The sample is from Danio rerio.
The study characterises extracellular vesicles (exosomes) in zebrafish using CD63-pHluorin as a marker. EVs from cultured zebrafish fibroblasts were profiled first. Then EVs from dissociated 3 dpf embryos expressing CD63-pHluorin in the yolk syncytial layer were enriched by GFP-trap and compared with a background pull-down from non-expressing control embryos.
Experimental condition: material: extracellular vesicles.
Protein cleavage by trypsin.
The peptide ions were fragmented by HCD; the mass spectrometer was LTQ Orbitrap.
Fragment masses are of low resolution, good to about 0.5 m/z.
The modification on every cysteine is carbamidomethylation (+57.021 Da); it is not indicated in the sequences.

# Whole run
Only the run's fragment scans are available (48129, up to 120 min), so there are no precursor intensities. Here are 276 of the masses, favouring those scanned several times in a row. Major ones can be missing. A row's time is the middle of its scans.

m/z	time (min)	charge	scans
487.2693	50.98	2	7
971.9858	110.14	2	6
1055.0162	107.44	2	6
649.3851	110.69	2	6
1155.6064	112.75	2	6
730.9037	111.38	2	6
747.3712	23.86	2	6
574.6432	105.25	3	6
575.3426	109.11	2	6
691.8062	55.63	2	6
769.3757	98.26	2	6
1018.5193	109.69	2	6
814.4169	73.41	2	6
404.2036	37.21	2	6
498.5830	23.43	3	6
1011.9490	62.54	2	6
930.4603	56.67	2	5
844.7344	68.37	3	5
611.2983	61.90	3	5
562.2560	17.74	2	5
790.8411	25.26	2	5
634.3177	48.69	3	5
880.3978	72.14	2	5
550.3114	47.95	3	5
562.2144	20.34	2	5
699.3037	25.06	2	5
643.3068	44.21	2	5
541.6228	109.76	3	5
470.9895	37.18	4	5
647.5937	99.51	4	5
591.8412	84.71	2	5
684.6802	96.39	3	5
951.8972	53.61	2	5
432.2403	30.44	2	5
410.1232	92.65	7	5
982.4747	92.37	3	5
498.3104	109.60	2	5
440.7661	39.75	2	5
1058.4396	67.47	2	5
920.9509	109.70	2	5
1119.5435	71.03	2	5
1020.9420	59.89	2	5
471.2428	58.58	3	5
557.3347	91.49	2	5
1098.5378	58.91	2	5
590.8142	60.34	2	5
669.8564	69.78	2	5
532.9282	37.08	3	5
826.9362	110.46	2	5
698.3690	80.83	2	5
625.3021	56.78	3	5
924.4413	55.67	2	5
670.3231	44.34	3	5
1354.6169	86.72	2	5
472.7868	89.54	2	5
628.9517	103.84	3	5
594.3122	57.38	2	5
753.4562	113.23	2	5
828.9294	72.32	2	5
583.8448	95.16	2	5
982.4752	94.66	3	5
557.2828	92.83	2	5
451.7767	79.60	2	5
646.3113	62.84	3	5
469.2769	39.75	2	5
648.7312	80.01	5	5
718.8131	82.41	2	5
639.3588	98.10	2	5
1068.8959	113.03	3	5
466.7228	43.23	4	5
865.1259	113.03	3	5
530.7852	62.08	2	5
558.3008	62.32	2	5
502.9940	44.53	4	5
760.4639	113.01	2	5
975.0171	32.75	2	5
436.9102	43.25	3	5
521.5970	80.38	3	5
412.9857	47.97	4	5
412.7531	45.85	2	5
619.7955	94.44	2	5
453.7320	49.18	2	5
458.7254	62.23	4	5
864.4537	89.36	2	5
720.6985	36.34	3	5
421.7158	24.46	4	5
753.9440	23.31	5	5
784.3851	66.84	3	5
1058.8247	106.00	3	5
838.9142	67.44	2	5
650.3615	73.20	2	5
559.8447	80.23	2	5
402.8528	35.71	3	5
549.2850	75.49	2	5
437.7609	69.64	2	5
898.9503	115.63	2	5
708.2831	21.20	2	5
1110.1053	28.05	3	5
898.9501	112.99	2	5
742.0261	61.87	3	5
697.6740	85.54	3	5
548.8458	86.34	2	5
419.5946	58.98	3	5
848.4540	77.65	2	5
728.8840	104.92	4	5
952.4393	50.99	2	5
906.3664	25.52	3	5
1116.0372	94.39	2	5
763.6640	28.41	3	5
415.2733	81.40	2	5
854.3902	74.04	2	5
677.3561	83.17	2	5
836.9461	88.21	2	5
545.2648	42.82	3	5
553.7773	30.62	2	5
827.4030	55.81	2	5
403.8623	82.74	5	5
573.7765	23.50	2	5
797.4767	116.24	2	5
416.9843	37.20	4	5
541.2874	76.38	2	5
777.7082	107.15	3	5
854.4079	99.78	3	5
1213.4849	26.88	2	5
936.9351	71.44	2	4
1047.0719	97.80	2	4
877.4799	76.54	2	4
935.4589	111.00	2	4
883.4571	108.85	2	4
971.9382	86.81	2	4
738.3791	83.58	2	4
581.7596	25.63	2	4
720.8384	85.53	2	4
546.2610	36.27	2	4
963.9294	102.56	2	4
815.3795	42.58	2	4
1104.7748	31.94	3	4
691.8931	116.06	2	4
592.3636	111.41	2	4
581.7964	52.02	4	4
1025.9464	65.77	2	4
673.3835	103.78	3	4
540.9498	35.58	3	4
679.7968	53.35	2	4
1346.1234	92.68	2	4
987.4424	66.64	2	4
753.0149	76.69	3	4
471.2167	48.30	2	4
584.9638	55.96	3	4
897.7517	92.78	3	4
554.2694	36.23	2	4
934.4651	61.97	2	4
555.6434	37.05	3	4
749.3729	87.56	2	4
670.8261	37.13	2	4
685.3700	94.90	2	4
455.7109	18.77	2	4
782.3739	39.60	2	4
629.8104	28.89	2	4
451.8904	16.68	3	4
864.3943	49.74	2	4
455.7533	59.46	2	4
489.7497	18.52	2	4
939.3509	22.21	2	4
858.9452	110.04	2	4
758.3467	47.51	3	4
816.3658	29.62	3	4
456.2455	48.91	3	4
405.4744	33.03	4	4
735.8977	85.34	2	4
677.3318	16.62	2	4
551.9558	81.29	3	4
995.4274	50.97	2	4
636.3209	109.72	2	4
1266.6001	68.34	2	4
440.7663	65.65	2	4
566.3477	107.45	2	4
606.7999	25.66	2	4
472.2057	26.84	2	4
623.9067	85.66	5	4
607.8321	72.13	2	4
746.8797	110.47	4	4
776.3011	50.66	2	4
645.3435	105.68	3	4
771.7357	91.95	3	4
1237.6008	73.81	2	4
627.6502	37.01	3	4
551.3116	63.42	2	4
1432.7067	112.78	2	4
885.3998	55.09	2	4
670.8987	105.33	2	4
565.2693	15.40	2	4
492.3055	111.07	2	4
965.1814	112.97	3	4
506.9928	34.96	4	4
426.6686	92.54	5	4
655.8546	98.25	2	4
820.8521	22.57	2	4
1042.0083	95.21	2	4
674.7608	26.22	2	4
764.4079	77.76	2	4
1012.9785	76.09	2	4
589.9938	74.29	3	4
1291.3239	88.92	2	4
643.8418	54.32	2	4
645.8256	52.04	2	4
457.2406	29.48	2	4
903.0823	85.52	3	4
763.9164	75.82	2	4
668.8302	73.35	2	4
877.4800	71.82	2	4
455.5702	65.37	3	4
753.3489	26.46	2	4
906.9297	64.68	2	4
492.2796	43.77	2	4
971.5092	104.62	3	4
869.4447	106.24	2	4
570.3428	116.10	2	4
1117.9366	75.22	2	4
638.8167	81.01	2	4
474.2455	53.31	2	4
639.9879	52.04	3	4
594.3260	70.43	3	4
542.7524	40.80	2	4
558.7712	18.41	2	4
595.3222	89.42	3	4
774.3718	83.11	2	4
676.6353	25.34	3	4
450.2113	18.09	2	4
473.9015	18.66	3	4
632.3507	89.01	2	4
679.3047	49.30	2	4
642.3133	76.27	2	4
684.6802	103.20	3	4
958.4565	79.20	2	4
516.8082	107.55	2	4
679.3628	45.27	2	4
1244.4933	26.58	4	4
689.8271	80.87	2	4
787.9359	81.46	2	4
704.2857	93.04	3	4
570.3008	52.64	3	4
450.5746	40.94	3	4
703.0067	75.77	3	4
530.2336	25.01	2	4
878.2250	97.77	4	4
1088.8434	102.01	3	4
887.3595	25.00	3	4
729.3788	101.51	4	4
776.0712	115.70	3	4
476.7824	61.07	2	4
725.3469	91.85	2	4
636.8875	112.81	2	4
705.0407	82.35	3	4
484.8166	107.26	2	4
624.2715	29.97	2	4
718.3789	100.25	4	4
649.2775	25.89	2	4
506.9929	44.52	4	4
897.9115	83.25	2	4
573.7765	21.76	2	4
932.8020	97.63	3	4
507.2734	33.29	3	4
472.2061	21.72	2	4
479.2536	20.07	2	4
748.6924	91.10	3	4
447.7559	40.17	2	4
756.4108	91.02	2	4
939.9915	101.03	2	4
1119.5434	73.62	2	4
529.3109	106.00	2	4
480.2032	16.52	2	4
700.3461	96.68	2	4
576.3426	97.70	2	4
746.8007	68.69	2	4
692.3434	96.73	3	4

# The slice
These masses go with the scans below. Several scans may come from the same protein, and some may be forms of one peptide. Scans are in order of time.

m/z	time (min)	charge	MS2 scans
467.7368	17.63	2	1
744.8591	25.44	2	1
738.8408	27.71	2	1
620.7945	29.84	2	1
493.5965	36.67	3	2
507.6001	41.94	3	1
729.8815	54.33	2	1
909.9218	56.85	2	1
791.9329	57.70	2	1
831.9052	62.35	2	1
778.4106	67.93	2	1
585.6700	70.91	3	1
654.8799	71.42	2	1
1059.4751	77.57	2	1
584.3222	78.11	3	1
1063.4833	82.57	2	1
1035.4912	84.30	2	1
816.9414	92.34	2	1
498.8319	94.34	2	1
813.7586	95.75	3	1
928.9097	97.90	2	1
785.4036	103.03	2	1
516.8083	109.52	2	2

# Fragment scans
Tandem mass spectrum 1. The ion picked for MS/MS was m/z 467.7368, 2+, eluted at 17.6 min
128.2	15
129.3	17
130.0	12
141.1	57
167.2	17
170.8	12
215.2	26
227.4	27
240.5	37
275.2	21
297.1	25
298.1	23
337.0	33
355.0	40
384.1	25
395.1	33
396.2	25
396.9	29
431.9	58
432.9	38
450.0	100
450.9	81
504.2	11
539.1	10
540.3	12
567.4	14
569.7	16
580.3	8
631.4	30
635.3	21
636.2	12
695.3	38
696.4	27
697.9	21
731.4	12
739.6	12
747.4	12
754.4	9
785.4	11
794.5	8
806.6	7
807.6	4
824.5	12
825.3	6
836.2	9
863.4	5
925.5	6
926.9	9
Call: [Delta:H(2)C(2)]-GGVGVGSM[Oxidation]TK
Confidence: 85%
From: Small ribosomal subunit protein eS19 (rps19, A0A0R4IJ49)
Interpreted peaks:
141.1 b2
297.1 b4
395.1 y3
539.1 y5
540.3 b7
695.3 y7
794.5 y8

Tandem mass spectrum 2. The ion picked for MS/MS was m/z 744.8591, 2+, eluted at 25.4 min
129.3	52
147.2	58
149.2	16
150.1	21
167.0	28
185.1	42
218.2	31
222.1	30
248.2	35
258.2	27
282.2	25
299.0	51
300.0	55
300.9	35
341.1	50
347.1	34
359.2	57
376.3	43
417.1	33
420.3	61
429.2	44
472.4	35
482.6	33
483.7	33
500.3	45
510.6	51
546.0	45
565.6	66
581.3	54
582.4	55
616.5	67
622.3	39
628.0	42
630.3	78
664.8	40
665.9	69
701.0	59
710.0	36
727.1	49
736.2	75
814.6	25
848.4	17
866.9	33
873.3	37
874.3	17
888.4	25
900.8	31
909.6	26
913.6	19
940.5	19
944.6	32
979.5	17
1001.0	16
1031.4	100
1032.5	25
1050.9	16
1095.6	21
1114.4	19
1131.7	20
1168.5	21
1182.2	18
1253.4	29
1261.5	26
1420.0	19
Call: SAAEVSAHCSLSAAK
Confidence: 99%
From: Mitochondrial import receptor subunit TOM22 homolog (tomm22, Q6IQJ1)
Interpreted peaks:
147.2 y1
218.2 y2
341.1 b4-H2O
359.2 b4
376.3 y4
630.3 y12^2+
665.9 y13^2+
873.3 y8
874.3 y8 isotope
913.6 b9
944.6 y9
1031.4 y10
1032.5 y10 isotope
1095.6 b11-H2O
1253.4 b13-H2O

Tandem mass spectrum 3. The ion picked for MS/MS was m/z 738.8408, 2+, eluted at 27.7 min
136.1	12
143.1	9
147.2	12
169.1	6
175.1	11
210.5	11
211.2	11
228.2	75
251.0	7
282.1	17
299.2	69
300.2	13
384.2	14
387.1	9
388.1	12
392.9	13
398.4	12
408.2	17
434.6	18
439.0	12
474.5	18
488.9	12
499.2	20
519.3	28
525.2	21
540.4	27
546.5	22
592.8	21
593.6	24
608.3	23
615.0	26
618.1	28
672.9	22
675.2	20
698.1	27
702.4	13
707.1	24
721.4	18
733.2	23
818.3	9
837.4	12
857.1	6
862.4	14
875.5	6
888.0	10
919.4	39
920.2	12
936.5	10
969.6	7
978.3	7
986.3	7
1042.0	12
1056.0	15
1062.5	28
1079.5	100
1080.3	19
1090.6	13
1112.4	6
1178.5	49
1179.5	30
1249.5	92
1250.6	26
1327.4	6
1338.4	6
Call: VQAVCGEVDQSER
Confidence: 99%
From: BRISC complex subunit abraxas 2 (abraxas2, A0A8M3AJY3)
Interpreted peaks:
175.1 y1
211.2 b2-NH3
228.2 b2
282.1 b3-NH3
299.2 b3
519.3 y4
540.4 y9^2+ or b5-H2O
733.2 y6
862.4 y7
919.4 y8
920.2 y8 isotope
1062.5 y9-NH3
1079.5 y9
1080.3 y9 isotope
1178.5 y10
1179.5 y10 isotope
1249.5 y11
1250.6 y11 isotope

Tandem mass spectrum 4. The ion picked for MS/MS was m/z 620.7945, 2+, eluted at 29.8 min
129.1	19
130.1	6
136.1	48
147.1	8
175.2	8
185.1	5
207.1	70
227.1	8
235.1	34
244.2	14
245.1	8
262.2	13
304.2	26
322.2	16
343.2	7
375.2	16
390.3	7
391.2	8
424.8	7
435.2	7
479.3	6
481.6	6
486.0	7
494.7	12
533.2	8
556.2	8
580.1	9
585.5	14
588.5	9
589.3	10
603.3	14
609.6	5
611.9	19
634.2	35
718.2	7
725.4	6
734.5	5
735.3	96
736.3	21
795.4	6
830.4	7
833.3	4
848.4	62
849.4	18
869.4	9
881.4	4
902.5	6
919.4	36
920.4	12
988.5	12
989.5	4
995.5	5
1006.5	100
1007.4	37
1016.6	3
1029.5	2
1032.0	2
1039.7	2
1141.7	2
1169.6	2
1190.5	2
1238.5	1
Call: AYSALTNEESR
Confidence: 99%
From: Translocation protein SEC63 homolog (sec63, Q6DGY6)
Interpreted peaks:
136.1 imm(Y)
175.2 y1
207.1 a2
235.1 b2
244.2 y2-H2O
262.2 y2
304.2 b3-H2O
322.2 b3
375.2 b4-H2O
391.2 y3
424.8 y7^2+
585.5 y10^2+
589.3 b6-H2O
611.9 precursor-H2O^2+
634.2 y5
735.3 y6
736.3 y6 isotope
830.4 y7-H2O
833.3 b8-NH3
848.4 y7
849.4 y7 isotope
902.5 y8-NH3
919.4 y8
920.4 y8 isotope
988.5 y9-H2O
1006.5 y9
1007.4 y9 isotope
1169.6 y10

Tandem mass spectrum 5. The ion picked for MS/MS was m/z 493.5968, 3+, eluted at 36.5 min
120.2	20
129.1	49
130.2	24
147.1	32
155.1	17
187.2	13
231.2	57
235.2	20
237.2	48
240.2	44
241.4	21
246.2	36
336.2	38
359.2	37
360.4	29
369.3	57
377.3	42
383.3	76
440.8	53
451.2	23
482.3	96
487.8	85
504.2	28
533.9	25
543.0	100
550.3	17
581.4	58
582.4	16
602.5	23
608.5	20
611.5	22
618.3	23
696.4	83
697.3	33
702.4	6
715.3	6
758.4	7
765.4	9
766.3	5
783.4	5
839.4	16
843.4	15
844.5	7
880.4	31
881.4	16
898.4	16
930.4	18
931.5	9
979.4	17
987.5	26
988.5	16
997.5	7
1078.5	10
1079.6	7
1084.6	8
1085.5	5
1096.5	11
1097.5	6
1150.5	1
Call: EKHPGSFDVVHVK
Confidence: 99%
From: Small ribosomal subunit protein eS4 (rps4x, Q642H9)
Interpreted peaks:
120.2 imm(F)
129.1 y1-H2O
147.1 y1
246.2 y2
383.3 y3
440.8 b8-H2O^2+
482.3 y4
487.8 precursor-H2O^3+
533.9 y10-H2O^2+
543.0 y10^2+
581.4 y5
582.4 y5 isotope
602.5 y11-H2O^2+
608.5 b11-H2O^2+
611.5 y11^2+
618.3 b6-H2O
696.4 y6
697.3 y6 isotope
765.4 b7-H2O
766.3 b7-H2O isotope
783.4 b7
843.4 y7
844.5 y7 isotope
880.4 b8-H2O
881.4 b8-H2O isotope
898.4 b8
930.4 y8
931.5 y8 isotope
979.4 b9-H2O
987.5 y9
988.5 y9 isotope
997.5 b9
1078.5 b10-H2O
1079.6 b10-H2O isotope
1084.6 y10
1085.5 y10 isotope
1096.5 b10
1097.5 b10 isotope

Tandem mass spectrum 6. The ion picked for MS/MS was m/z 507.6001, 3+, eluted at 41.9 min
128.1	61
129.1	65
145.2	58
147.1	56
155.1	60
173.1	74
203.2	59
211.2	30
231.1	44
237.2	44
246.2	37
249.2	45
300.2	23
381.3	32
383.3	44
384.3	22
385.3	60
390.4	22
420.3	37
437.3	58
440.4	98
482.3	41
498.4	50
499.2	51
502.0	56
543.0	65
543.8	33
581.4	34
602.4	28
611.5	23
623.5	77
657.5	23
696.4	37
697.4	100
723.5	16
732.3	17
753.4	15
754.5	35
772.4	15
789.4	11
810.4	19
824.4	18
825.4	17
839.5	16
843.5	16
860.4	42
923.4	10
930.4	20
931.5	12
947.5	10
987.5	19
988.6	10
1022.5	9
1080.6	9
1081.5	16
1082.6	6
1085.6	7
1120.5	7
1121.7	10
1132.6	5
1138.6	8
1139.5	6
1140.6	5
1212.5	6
Relative to scan 5, the neutral mass is about 42.01 Da heavier. The peaks in common include that scan's y4, y5, y6, y7, y8, y9, y10^2+ and y11^2+. Moved by the same mass: that scan's b10 to 1138.6.
Call: [Acetyl]-EKHPGSFDVVHVK
Confidence: 80%
Other possibilities: EK[Acetyl]HPGSFDVVHVK (10%)
From: Small ribosomal subunit protein eS4 (rps4x, Q642H9)
Interpreted peaks under the best match:
129.1 y1-H2O
147.1 y1
246.2 y2
300.2 b2
383.3 y3
437.3 b3
482.3 y4
502.0 precursor-H2O^3+
543.0 y10^2+
581.4 y5
602.4 y11-H2O^2+
611.5 y11^2+
696.4 y6
843.5 y7
923.4 b8-NH3
930.4 y8
931.5 y8 isotope
987.5 y9
988.6 y9 isotope
1022.5 b9-NH3
1120.5 b10-H2O
1138.6 b10
1139.5 b10 isotope

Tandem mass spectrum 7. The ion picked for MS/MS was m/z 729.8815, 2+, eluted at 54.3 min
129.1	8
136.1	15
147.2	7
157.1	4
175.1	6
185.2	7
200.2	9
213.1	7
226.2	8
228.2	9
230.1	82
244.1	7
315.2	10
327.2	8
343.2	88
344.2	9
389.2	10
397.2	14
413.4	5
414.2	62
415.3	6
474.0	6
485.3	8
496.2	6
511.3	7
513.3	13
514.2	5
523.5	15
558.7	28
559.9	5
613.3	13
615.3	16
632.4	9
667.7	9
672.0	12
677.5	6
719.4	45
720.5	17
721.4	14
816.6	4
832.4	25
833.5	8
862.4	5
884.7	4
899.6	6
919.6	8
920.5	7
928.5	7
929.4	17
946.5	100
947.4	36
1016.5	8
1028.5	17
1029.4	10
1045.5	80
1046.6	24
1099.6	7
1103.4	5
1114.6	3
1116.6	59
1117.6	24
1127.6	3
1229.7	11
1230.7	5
Call: unidentified

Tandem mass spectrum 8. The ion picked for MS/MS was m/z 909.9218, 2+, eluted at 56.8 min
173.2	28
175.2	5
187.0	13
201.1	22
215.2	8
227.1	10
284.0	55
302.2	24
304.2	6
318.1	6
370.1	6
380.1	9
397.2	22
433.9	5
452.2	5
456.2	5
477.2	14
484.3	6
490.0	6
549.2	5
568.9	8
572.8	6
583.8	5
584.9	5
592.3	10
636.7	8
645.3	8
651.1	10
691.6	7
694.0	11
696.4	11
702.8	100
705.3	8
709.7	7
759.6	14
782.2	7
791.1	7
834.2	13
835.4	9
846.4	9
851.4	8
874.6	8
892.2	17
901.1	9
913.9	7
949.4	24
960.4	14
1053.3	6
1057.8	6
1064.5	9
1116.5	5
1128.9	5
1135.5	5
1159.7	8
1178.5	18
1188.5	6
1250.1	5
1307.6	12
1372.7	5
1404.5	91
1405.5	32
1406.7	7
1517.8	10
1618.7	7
Call: TVTLPENDDELDSTNR
Confidence: 99%
From: DNA-directed RNA polymerase subunit beta (polr2b, A0A8M1N6S0)
Interpreted peaks:
173.2 a2
175.2 y1
201.1 b2
284.0 b3-H2O
302.2 b3
397.2 b4-H2O
477.2 y4
484.3 a5
592.3 y5
645.3 y11-H2O^2+
694.0 y12-H2O^2+
702.8 y12^2+
705.3 y6
759.6 y13^2+
834.2 y7
835.4 y7 isotope
901.1 precursor-H2O^2+
949.4 y8
1064.5 y9
1178.5 y10
1307.6 y11
1404.5 y12
1405.5 y12 isotope
1517.8 y13
1618.7 y14

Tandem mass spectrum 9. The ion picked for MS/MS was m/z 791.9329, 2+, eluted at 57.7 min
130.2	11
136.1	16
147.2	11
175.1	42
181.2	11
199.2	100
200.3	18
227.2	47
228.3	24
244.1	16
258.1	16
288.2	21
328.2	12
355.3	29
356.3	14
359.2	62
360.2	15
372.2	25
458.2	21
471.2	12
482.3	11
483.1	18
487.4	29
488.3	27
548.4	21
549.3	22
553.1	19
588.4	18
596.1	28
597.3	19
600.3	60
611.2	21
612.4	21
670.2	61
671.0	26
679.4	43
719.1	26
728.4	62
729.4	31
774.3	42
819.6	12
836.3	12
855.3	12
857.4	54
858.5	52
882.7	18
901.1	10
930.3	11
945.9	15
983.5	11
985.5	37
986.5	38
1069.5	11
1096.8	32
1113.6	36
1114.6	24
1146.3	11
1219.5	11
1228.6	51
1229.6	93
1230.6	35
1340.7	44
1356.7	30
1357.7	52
Call: LIQDQQEQIQALR
Confidence: 99%
From: DNA repair protein RAD50 (rad50, A0A8N7UW22)
Interpreted peaks:
175.1 y1
199.2 a2
227.2 b2
288.2 y2
355.3 b3
359.2 y3
360.2 y3 isotope
487.4 y4
548.4 y9-H2O^2+
600.3 y5
728.4 y6
729.4 y6 isotope
855.3 b7
857.4 y7
983.5 b8
985.5 y8
1113.6 y9
1114.6 y9 isotope
1228.6 y10
1356.7 y11

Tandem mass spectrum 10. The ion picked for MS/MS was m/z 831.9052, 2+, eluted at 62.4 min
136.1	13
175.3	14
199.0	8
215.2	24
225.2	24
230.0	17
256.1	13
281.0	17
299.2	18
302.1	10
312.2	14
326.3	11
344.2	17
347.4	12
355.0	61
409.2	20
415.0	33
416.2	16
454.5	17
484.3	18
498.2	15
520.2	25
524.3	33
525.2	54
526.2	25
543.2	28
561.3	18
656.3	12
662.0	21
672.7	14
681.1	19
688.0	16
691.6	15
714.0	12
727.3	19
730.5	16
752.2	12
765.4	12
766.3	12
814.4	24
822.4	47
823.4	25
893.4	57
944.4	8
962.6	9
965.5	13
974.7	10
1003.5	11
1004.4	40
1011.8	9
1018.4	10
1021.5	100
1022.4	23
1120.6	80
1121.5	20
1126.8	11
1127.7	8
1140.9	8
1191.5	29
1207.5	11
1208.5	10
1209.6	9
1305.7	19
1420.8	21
Call: ELDNAVQACTVDSLK
Confidence: 99%
From: DNA repair protein RAD50 (rad50, A0A8N7UW22)
Interpreted peaks:
215.2 a2
225.2 b2-H2O
525.2 b5-H2O
543.2 b5
561.3 y5
822.4 y7
893.4 y8
1003.5 y9-H2O
1004.4 y9-NH3
1021.5 y9
1022.4 y9 isotope
1120.6 y10
1121.5 y10 isotope
1191.5 y11
1305.7 y12
1420.8 y13

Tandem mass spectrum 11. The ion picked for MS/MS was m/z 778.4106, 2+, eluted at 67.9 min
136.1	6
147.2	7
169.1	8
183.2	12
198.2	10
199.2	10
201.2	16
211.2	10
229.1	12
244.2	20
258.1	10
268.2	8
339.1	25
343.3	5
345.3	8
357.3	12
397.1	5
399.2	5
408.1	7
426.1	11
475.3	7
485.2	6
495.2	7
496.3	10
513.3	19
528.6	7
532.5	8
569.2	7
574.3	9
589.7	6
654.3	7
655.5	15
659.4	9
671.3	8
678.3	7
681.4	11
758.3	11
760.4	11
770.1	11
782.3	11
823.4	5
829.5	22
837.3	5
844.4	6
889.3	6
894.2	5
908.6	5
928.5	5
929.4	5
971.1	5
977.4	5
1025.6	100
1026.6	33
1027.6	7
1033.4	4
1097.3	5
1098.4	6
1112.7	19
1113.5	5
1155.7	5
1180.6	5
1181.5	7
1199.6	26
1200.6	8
Call: EVQSSPVAVQWTPK
Confidence: 99%
From: Prostaglandin F2 receptor negative regulator (ptgfrna, A0ACD6B654)
Interpreted peaks:
147.2 y1
201.2 a2
211.2 b2-H2O
229.1 b2
244.2 y2
339.1 b3-H2O
345.3 y3
357.3 b3
426.1 b4-H2O
655.5 y12-H2O^2+
659.4 y5
758.3 y6
829.5 y7
928.5 y8
1025.6 y9
1026.6 y9 isotope
1112.7 y10
1113.5 y10 isotope
1199.6 y11
1200.6 y11 isotope

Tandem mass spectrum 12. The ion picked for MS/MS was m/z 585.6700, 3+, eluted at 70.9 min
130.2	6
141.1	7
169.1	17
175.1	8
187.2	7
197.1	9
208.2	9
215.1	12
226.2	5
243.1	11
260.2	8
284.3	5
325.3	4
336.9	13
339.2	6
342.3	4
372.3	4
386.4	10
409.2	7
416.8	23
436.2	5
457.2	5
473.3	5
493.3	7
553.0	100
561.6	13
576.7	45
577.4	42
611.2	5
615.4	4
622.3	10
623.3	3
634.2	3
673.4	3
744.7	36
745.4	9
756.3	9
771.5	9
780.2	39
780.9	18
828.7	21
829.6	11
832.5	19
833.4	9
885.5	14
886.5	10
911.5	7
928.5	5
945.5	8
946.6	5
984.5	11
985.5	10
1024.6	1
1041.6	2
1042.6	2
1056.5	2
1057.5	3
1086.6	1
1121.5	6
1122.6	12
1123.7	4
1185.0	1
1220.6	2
Call: VPAGPLVHVEGQPVSIR
Confidence: 99%
From: Prostaglandin F2 receptor negative regulator (ptgfrna, A0ACD6B654)
Interpreted peaks:
169.1 a2
175.1 y1
197.1 b2
325.3 b4
386.4 b8^2+
457.2 y4-NH3
553.0 y16^3+
561.6 y10^2+
611.2 y11^2+
744.7 y14^2+
756.3 y7
771.5 b8
780.2 y15^2+
828.7 y16^2+
885.5 y8
886.5 y8 isotope
984.5 y9
1056.5 b11
1121.5 y10
1220.6 y11

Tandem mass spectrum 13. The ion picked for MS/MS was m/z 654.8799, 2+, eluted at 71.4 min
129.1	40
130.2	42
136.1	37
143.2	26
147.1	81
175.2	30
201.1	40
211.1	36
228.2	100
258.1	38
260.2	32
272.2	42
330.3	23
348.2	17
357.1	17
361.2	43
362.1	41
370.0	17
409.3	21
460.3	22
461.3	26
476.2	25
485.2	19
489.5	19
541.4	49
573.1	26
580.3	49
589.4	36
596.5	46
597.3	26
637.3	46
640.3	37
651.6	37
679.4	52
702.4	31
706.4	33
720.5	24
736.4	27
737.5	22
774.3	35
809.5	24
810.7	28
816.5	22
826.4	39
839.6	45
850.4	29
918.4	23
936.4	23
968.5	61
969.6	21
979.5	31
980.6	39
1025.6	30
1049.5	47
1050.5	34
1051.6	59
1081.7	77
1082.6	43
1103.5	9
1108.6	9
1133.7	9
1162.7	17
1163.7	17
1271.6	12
Call: VQIEHISELIK
Confidence: 99%
From: 26S proteasome non-ATPase regulatory subunit 11A (psmd11a, F6P3G4)
Interpreted peaks:
129.1 y1-H2O
147.1 y1
211.1 b2-NH3
228.2 b2
260.2 y2
541.4 y9^2+
589.4 y5
702.4 y6
720.5 b6
839.6 y7
918.4 b8-H2O
936.4 b8
968.5 y8
969.6 y8 isotope
1049.5 b9
1050.5 b9 isotope
1081.7 y9
1082.6 y9 isotope
1162.7 b10

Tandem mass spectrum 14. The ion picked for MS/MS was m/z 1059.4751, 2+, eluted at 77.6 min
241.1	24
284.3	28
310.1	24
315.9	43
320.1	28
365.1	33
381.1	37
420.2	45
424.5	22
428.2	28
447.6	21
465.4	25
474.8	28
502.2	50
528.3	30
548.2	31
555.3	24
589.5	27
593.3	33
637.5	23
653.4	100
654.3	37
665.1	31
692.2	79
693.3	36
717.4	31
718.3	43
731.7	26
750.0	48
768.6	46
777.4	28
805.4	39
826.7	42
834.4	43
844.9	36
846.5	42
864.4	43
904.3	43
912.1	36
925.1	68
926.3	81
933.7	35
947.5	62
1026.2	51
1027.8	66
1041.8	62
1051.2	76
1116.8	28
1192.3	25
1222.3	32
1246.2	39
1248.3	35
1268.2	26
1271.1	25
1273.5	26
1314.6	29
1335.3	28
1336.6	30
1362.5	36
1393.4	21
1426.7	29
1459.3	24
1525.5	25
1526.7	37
Call: [Gln->pyro-Glu]-QAHLCVLAANCDEPM[Oxidation]YVK
Confidence: 90%
From: 40S ribosomal protein S12 (rps12, Q6PC90)
Interpreted peaks:
320.1 b3
593.3 b5
653.4 y5
654.3 y5 isotope
692.2 b6
693.3 b6 isotope
777.4 a7
805.4 b7
947.5 b9
1336.6 b12
1426.7 y12
1525.5 y13

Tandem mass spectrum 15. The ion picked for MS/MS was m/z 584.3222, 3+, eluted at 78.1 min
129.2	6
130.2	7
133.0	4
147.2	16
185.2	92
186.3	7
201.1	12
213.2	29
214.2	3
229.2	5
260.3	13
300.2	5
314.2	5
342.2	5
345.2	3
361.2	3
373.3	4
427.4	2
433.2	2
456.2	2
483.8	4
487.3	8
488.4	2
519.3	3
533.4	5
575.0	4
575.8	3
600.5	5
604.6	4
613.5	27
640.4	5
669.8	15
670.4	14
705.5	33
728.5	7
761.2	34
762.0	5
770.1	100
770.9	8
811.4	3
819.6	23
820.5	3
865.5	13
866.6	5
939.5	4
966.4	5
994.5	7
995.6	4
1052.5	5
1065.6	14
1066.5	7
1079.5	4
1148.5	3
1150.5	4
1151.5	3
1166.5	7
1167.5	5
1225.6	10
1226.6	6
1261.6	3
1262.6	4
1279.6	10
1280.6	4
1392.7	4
Call: LVEALCAEHQINLIK
Confidence: 99%
From: 40S ribosomal protein S12 (rps12, Q6PC90)
Interpreted peaks:
129.2 y1-H2O
130.2 y1-NH3
147.2 y1
185.2 a2
213.2 b2
260.3 y2
314.2 a3
342.2 b3
373.3 y3
433.2 y7^2+
487.3 y4
488.4 y4 isotope
533.4 y9^2+
600.5 y5
613.5 y10^2+
669.8 y11^2+
705.5 y12^2+
728.5 y6
761.2 y13-H2O^2+
770.1 y13^2+
819.6 y14^2+
865.5 y7
866.6 y7 isotope
994.5 y8
995.6 y8 isotope
1065.6 y9
1066.5 y9 isotope
1225.6 y10
1226.6 y10 isotope

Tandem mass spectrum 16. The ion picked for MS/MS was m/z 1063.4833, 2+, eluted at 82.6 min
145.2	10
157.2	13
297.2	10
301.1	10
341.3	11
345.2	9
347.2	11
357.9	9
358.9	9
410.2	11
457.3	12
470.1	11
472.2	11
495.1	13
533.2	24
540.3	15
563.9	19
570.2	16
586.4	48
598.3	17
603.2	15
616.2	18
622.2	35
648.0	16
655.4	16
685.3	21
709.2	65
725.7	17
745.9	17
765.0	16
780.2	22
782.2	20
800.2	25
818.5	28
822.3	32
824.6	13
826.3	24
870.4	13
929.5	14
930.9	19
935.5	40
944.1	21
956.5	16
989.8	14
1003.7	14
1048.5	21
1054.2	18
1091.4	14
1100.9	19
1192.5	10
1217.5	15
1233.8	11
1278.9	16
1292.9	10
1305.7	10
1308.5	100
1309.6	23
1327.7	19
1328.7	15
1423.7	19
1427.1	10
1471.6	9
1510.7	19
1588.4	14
Call: ALDGDGSSDPYIIISCEGEK
Confidence: 90%
From: Calpain-5a (capn5a, A0JMG3)
Interpreted peaks:
157.2 a2
472.2 b5
598.3 b7-H2O
616.2 b7
622.2 y5
685.3 b8-H2O
709.2 y6
800.2 b9-H2O
818.5 b9
822.3 y7
935.5 y8
1048.5 y9
1308.5 y11
1309.6 y11 isotope
1423.7 y12
1510.7 y13

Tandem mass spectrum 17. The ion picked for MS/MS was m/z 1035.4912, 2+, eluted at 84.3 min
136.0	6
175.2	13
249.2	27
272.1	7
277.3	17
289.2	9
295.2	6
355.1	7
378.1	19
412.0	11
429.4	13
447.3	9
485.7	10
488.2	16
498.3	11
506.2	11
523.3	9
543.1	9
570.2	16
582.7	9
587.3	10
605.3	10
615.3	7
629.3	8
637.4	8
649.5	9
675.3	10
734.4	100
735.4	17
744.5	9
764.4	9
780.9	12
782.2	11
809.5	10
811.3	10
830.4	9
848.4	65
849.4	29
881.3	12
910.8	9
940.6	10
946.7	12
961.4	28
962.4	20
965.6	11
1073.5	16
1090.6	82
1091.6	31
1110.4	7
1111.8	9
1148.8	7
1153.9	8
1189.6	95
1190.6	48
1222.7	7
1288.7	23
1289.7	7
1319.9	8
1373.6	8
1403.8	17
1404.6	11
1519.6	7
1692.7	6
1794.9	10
Call: LYTSSDDVVELNPSNFNR
Confidence: 99%
From: Protein disulfide-isomerase A6 (pdia6, Q803F3)
Interpreted peaks:
136.0 imm(Y)
175.2 y1
249.2 a2
272.1 y2-NH3
277.3 b2
289.2 y2
378.1 b3
447.3 b4-H2O
637.4 y5
734.4 y6
735.4 y6 isotope
764.4 b7-H2O
782.2 b7
830.4 y7-H2O
848.4 y7
849.4 y7 isotope
881.3 b8
961.4 y8
1073.5 y9-NH3
1090.6 y9
1091.6 y9 isotope
1189.6 y10
1190.6 y10 isotope
1222.7 b11
1288.7 y11
1289.7 y11 isotope
1403.8 y12
1404.6 y12 isotope
1692.7 y15

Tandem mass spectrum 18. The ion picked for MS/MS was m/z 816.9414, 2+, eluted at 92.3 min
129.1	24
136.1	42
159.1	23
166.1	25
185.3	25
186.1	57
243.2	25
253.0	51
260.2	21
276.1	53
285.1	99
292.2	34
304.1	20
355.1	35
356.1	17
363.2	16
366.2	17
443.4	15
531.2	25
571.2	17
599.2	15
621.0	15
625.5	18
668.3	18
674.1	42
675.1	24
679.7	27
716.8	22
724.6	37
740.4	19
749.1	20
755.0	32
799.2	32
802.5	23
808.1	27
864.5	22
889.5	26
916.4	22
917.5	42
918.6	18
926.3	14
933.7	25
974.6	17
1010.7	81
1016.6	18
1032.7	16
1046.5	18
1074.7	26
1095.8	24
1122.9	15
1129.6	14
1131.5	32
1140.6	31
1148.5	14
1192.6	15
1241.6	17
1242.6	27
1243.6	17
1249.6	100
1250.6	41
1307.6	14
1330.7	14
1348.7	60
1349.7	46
Call: NAVVGGFVSHYLLEK
Confidence: 99%
From: Unconventional myosin-VI (myo6a, A0A8M9PH95)
Interpreted peaks:
129.1 y1-H2O
136.1 imm(Y)
186.1 b2
276.1 y2
285.1 b3
366.2 b4-H2O
625.5 y11^2+
724.6 y13^2+
802.5 y6
808.1 precursor-H2O^2+
889.5 y7
1131.5 b11
1192.6 y10
1249.6 y11
1250.6 y11 isotope
1330.7 y12-H2O
1348.7 y12
1349.7 y12 isotope

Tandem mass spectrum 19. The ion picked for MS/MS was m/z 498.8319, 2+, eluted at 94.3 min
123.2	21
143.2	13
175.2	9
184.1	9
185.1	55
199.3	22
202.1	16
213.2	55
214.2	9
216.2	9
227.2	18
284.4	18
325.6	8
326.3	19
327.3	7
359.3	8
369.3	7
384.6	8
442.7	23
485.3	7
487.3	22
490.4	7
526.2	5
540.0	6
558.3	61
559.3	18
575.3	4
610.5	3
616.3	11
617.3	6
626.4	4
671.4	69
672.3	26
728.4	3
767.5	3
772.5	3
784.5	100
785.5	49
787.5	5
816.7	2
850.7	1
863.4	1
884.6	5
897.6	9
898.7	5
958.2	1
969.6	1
Call: VLLLAQLAR
Confidence: 99%
From: Translocation protein SEC63 homolog (sec63, Q6DGY6)
Interpreted peaks:
175.2 y1
185.1 a2
213.2 b2
326.3 b3
359.3 y3
487.3 y4
558.3 y5
559.3 y5 isotope
610.5 a6
671.4 y6
672.3 y6 isotope
767.5 y7-NH3
784.5 y7
785.5 y7 isotope
897.6 y8
898.7 y8 isotope

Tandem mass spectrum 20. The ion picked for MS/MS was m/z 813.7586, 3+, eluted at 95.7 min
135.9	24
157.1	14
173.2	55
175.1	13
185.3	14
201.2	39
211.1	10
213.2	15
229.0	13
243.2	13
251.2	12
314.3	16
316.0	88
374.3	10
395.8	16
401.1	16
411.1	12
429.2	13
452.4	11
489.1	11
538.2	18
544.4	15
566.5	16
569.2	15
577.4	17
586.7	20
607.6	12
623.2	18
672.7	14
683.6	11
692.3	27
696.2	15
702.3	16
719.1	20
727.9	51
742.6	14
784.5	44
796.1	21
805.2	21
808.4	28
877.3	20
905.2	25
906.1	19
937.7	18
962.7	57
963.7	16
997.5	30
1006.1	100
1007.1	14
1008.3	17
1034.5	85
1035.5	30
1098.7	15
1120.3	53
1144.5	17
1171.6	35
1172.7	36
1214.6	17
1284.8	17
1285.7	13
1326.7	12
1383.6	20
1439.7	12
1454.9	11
Call: SLDLSNNQLAVIHPEAFTVQSR
Confidence: 99%
From: Trophoblast glycoprotein a (tpbg1b, A0A0R4ITS3)
Interpreted peaks:
157.1 y1-H2O
173.2 a2
175.1 y1
201.2 b2
316.0 b3
411.1 b4-H2O
429.2 b4
489.1 y4
569.2 b11-H2O^2+
692.3 y12^2+
727.9 y13^2+
784.5 y14^2+
808.4 y7
937.7 y8
962.7 y17^2+
1006.1 y18^2+
1034.5 y9
1035.5 y9 isotope
1120.3 y20^2+
1171.6 y10
1284.8 y11
1285.7 y11 isotope
1383.6 y12
1454.9 y13

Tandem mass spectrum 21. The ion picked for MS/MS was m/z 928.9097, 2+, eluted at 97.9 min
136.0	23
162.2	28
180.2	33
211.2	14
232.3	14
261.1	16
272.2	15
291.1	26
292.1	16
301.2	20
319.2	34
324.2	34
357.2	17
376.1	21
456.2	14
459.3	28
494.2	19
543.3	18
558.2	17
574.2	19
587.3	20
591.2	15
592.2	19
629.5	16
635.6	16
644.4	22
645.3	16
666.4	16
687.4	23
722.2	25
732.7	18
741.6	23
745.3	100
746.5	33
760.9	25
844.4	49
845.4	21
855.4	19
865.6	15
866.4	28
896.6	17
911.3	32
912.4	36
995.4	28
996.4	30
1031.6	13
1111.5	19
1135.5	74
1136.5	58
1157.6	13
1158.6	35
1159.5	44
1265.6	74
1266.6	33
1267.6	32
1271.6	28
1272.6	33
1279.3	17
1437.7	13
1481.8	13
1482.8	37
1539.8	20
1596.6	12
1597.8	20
Call: [Acetyl]-FETGNMCMVTGGANLGR
Confidence: 65%
From: Small ribosomal subunit protein eS4 (rps4x, Q642H9), if the peptide is right
Interpreted peaks:
162.2 a1
232.3 y2
291.1 a2
301.2 b2-H2O
319.2 b2
459.3 y4
574.2 b5-NH3
587.3 y6
591.2 b5
644.4 y7
722.2 b6
745.3 y8
746.5 y8 isotope
760.9 y15-H2O^2+
844.4 y9
845.4 y9 isotope
1135.5 y11
1136.5 y11 isotope
1266.6 y12
1267.6 y12 isotope
1437.7 y14

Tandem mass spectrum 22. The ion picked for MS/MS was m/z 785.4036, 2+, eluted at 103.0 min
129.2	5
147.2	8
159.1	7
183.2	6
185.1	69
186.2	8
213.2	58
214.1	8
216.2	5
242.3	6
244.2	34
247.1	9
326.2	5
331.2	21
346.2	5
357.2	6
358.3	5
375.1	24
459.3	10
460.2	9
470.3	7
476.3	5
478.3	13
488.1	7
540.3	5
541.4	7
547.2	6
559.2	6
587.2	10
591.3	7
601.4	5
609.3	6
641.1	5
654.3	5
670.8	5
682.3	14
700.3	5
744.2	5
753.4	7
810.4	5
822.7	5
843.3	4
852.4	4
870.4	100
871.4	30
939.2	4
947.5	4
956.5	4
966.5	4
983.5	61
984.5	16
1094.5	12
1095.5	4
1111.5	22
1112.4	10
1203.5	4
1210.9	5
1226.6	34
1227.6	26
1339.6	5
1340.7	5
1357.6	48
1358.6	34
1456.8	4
Call: LVMDQISTGFFSPK
Confidence: 99%
From: a variant or close relative of Alpha-1,4 glucan phosphorylase (pygma, Q503C7)
Interpreted peaks:
147.2 y1
185.1 a2
213.2 b2
244.2 y2
326.2 b3-H2O
331.2 y3
459.3 b4
478.3 y4
559.2 a5
587.2 b5
682.3 y6 or b6-H2O
700.3 b6
852.4 y8-H2O
870.4 y8
966.5 y9-NH3
983.5 y9
984.5 y9 isotope
1094.5 y10-NH3
1095.5 y10-NH3 isotope
1111.5 y10
1112.4 y10 isotope
1226.6 y11
1227.6 y11 isotope
1339.6 y12-H2O
1340.7 y12-H2O isotope
1357.6 y12
1358.6 y12 isotope
1456.8 y13

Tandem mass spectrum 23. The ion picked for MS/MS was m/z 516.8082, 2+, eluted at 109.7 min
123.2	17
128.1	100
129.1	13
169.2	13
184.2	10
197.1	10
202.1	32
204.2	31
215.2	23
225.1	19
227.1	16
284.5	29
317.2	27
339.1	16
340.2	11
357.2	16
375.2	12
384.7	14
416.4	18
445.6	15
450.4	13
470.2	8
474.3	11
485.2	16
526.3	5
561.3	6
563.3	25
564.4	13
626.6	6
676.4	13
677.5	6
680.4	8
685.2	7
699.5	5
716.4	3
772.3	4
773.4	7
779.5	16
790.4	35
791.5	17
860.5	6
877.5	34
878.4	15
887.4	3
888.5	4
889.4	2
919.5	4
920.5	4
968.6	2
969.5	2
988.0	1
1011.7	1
Call: IENIFVAVK
Confidence: 99%
From: Beta-3-glucosyltransferase a (b3glcta, A0A068F9P7)
Interpreted peaks:
215.2 a2
225.1 b2-H2O
317.2 y3
339.1 y6^2+ or b3-H2O
357.2 b3
416.4 y4
470.2 b4
563.3 y5
676.4 y6
677.5 y6 isotope
699.5 b6-NH3
716.4 b6
773.4 y7-NH3
790.4 y7
791.5 y7 isotope
919.5 y8

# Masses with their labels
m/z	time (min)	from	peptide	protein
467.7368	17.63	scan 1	[Delta:H(2)C(2)]-GGVGVGSM[Oxidation]TK	rps19
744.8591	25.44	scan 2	SAAEVSAHCSLSAAK	tomm22
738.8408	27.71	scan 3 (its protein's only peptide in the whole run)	VQAVCGEVDQSER	abraxas2 (rests on one peptide)
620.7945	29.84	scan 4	AYSALTNEESR	sec63
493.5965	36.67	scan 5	EKHPGSFDVVHVK	rps4x
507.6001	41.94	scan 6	[Acetyl]-EKHPGSFDVVHVK (site uncertain)	rps4x
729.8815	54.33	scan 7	unassigned	-
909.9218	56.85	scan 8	TVTLPENDDELDSTNR	polr2b
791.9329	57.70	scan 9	LIQDQQEQIQALR	rad50
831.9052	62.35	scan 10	ELDNAVQACTVDSLK	rad50
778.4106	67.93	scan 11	EVQSSPVAVQWTPK	ptgfrna
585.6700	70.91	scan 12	VPAGPLVHVEGQPVSIR	ptgfrna
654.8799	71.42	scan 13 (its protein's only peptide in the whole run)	VQIEHISELIK	psmd11a (rests on one peptide)
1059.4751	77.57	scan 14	[Gln->pyro-Glu]-QAHLCVLAANCDEPM[Oxidation]YVK	rps12
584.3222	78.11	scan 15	LVEALCAEHQINLIK	rps12
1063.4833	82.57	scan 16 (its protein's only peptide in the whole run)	ALDGDGSSDPYIIISCEGEK	capn5a (rests on one peptide)
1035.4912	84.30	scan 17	LYTSSDDVVELNPSNFNR	pdia6
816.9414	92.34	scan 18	NAVVGGFVSHYLLEK	myo6a
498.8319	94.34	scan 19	VLLLAQLAR	sec63
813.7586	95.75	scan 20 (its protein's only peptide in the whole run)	SLDLSNNQLAVIHPEAFTVQSR	tpbg1b (rests on one peptide)
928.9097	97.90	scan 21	[Acetyl]-FETGNMCMVTGGANLGR (uncertain)	rps4x, if the peptide is right
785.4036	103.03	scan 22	LVMDQISTGFFSPK	a variant or close relative of pygma
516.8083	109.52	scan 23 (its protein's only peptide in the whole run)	IENIFVAVK	b3glcta (rests on one peptide)

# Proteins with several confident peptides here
- Scans 4 and 19: 2 peptides of Translocation protein SEC63 homolog (sec63, Q6DGY6). These scans cover residues 148-158 and 303-311 of its 751 residues.
- Scans 9 and 10: 2 peptides of DNA repair protein RAD50 (rad50, A0A8N7UW22). These scans cover residues 487-501 and 852-864 of its 1312 residues.
- Scans 11 and 12: 2 peptides of Prostaglandin F2 receptor negative regulator (ptgfrna, A0ACD6B654). These scans cover residues 25-41 and 403-416 of its 743 residues.
- Scans 14 and 15: 2 peptides of 40S ribosomal protein S12 (rps12, Q6PC90). These scans cover residues 46-78 of its 132 residues.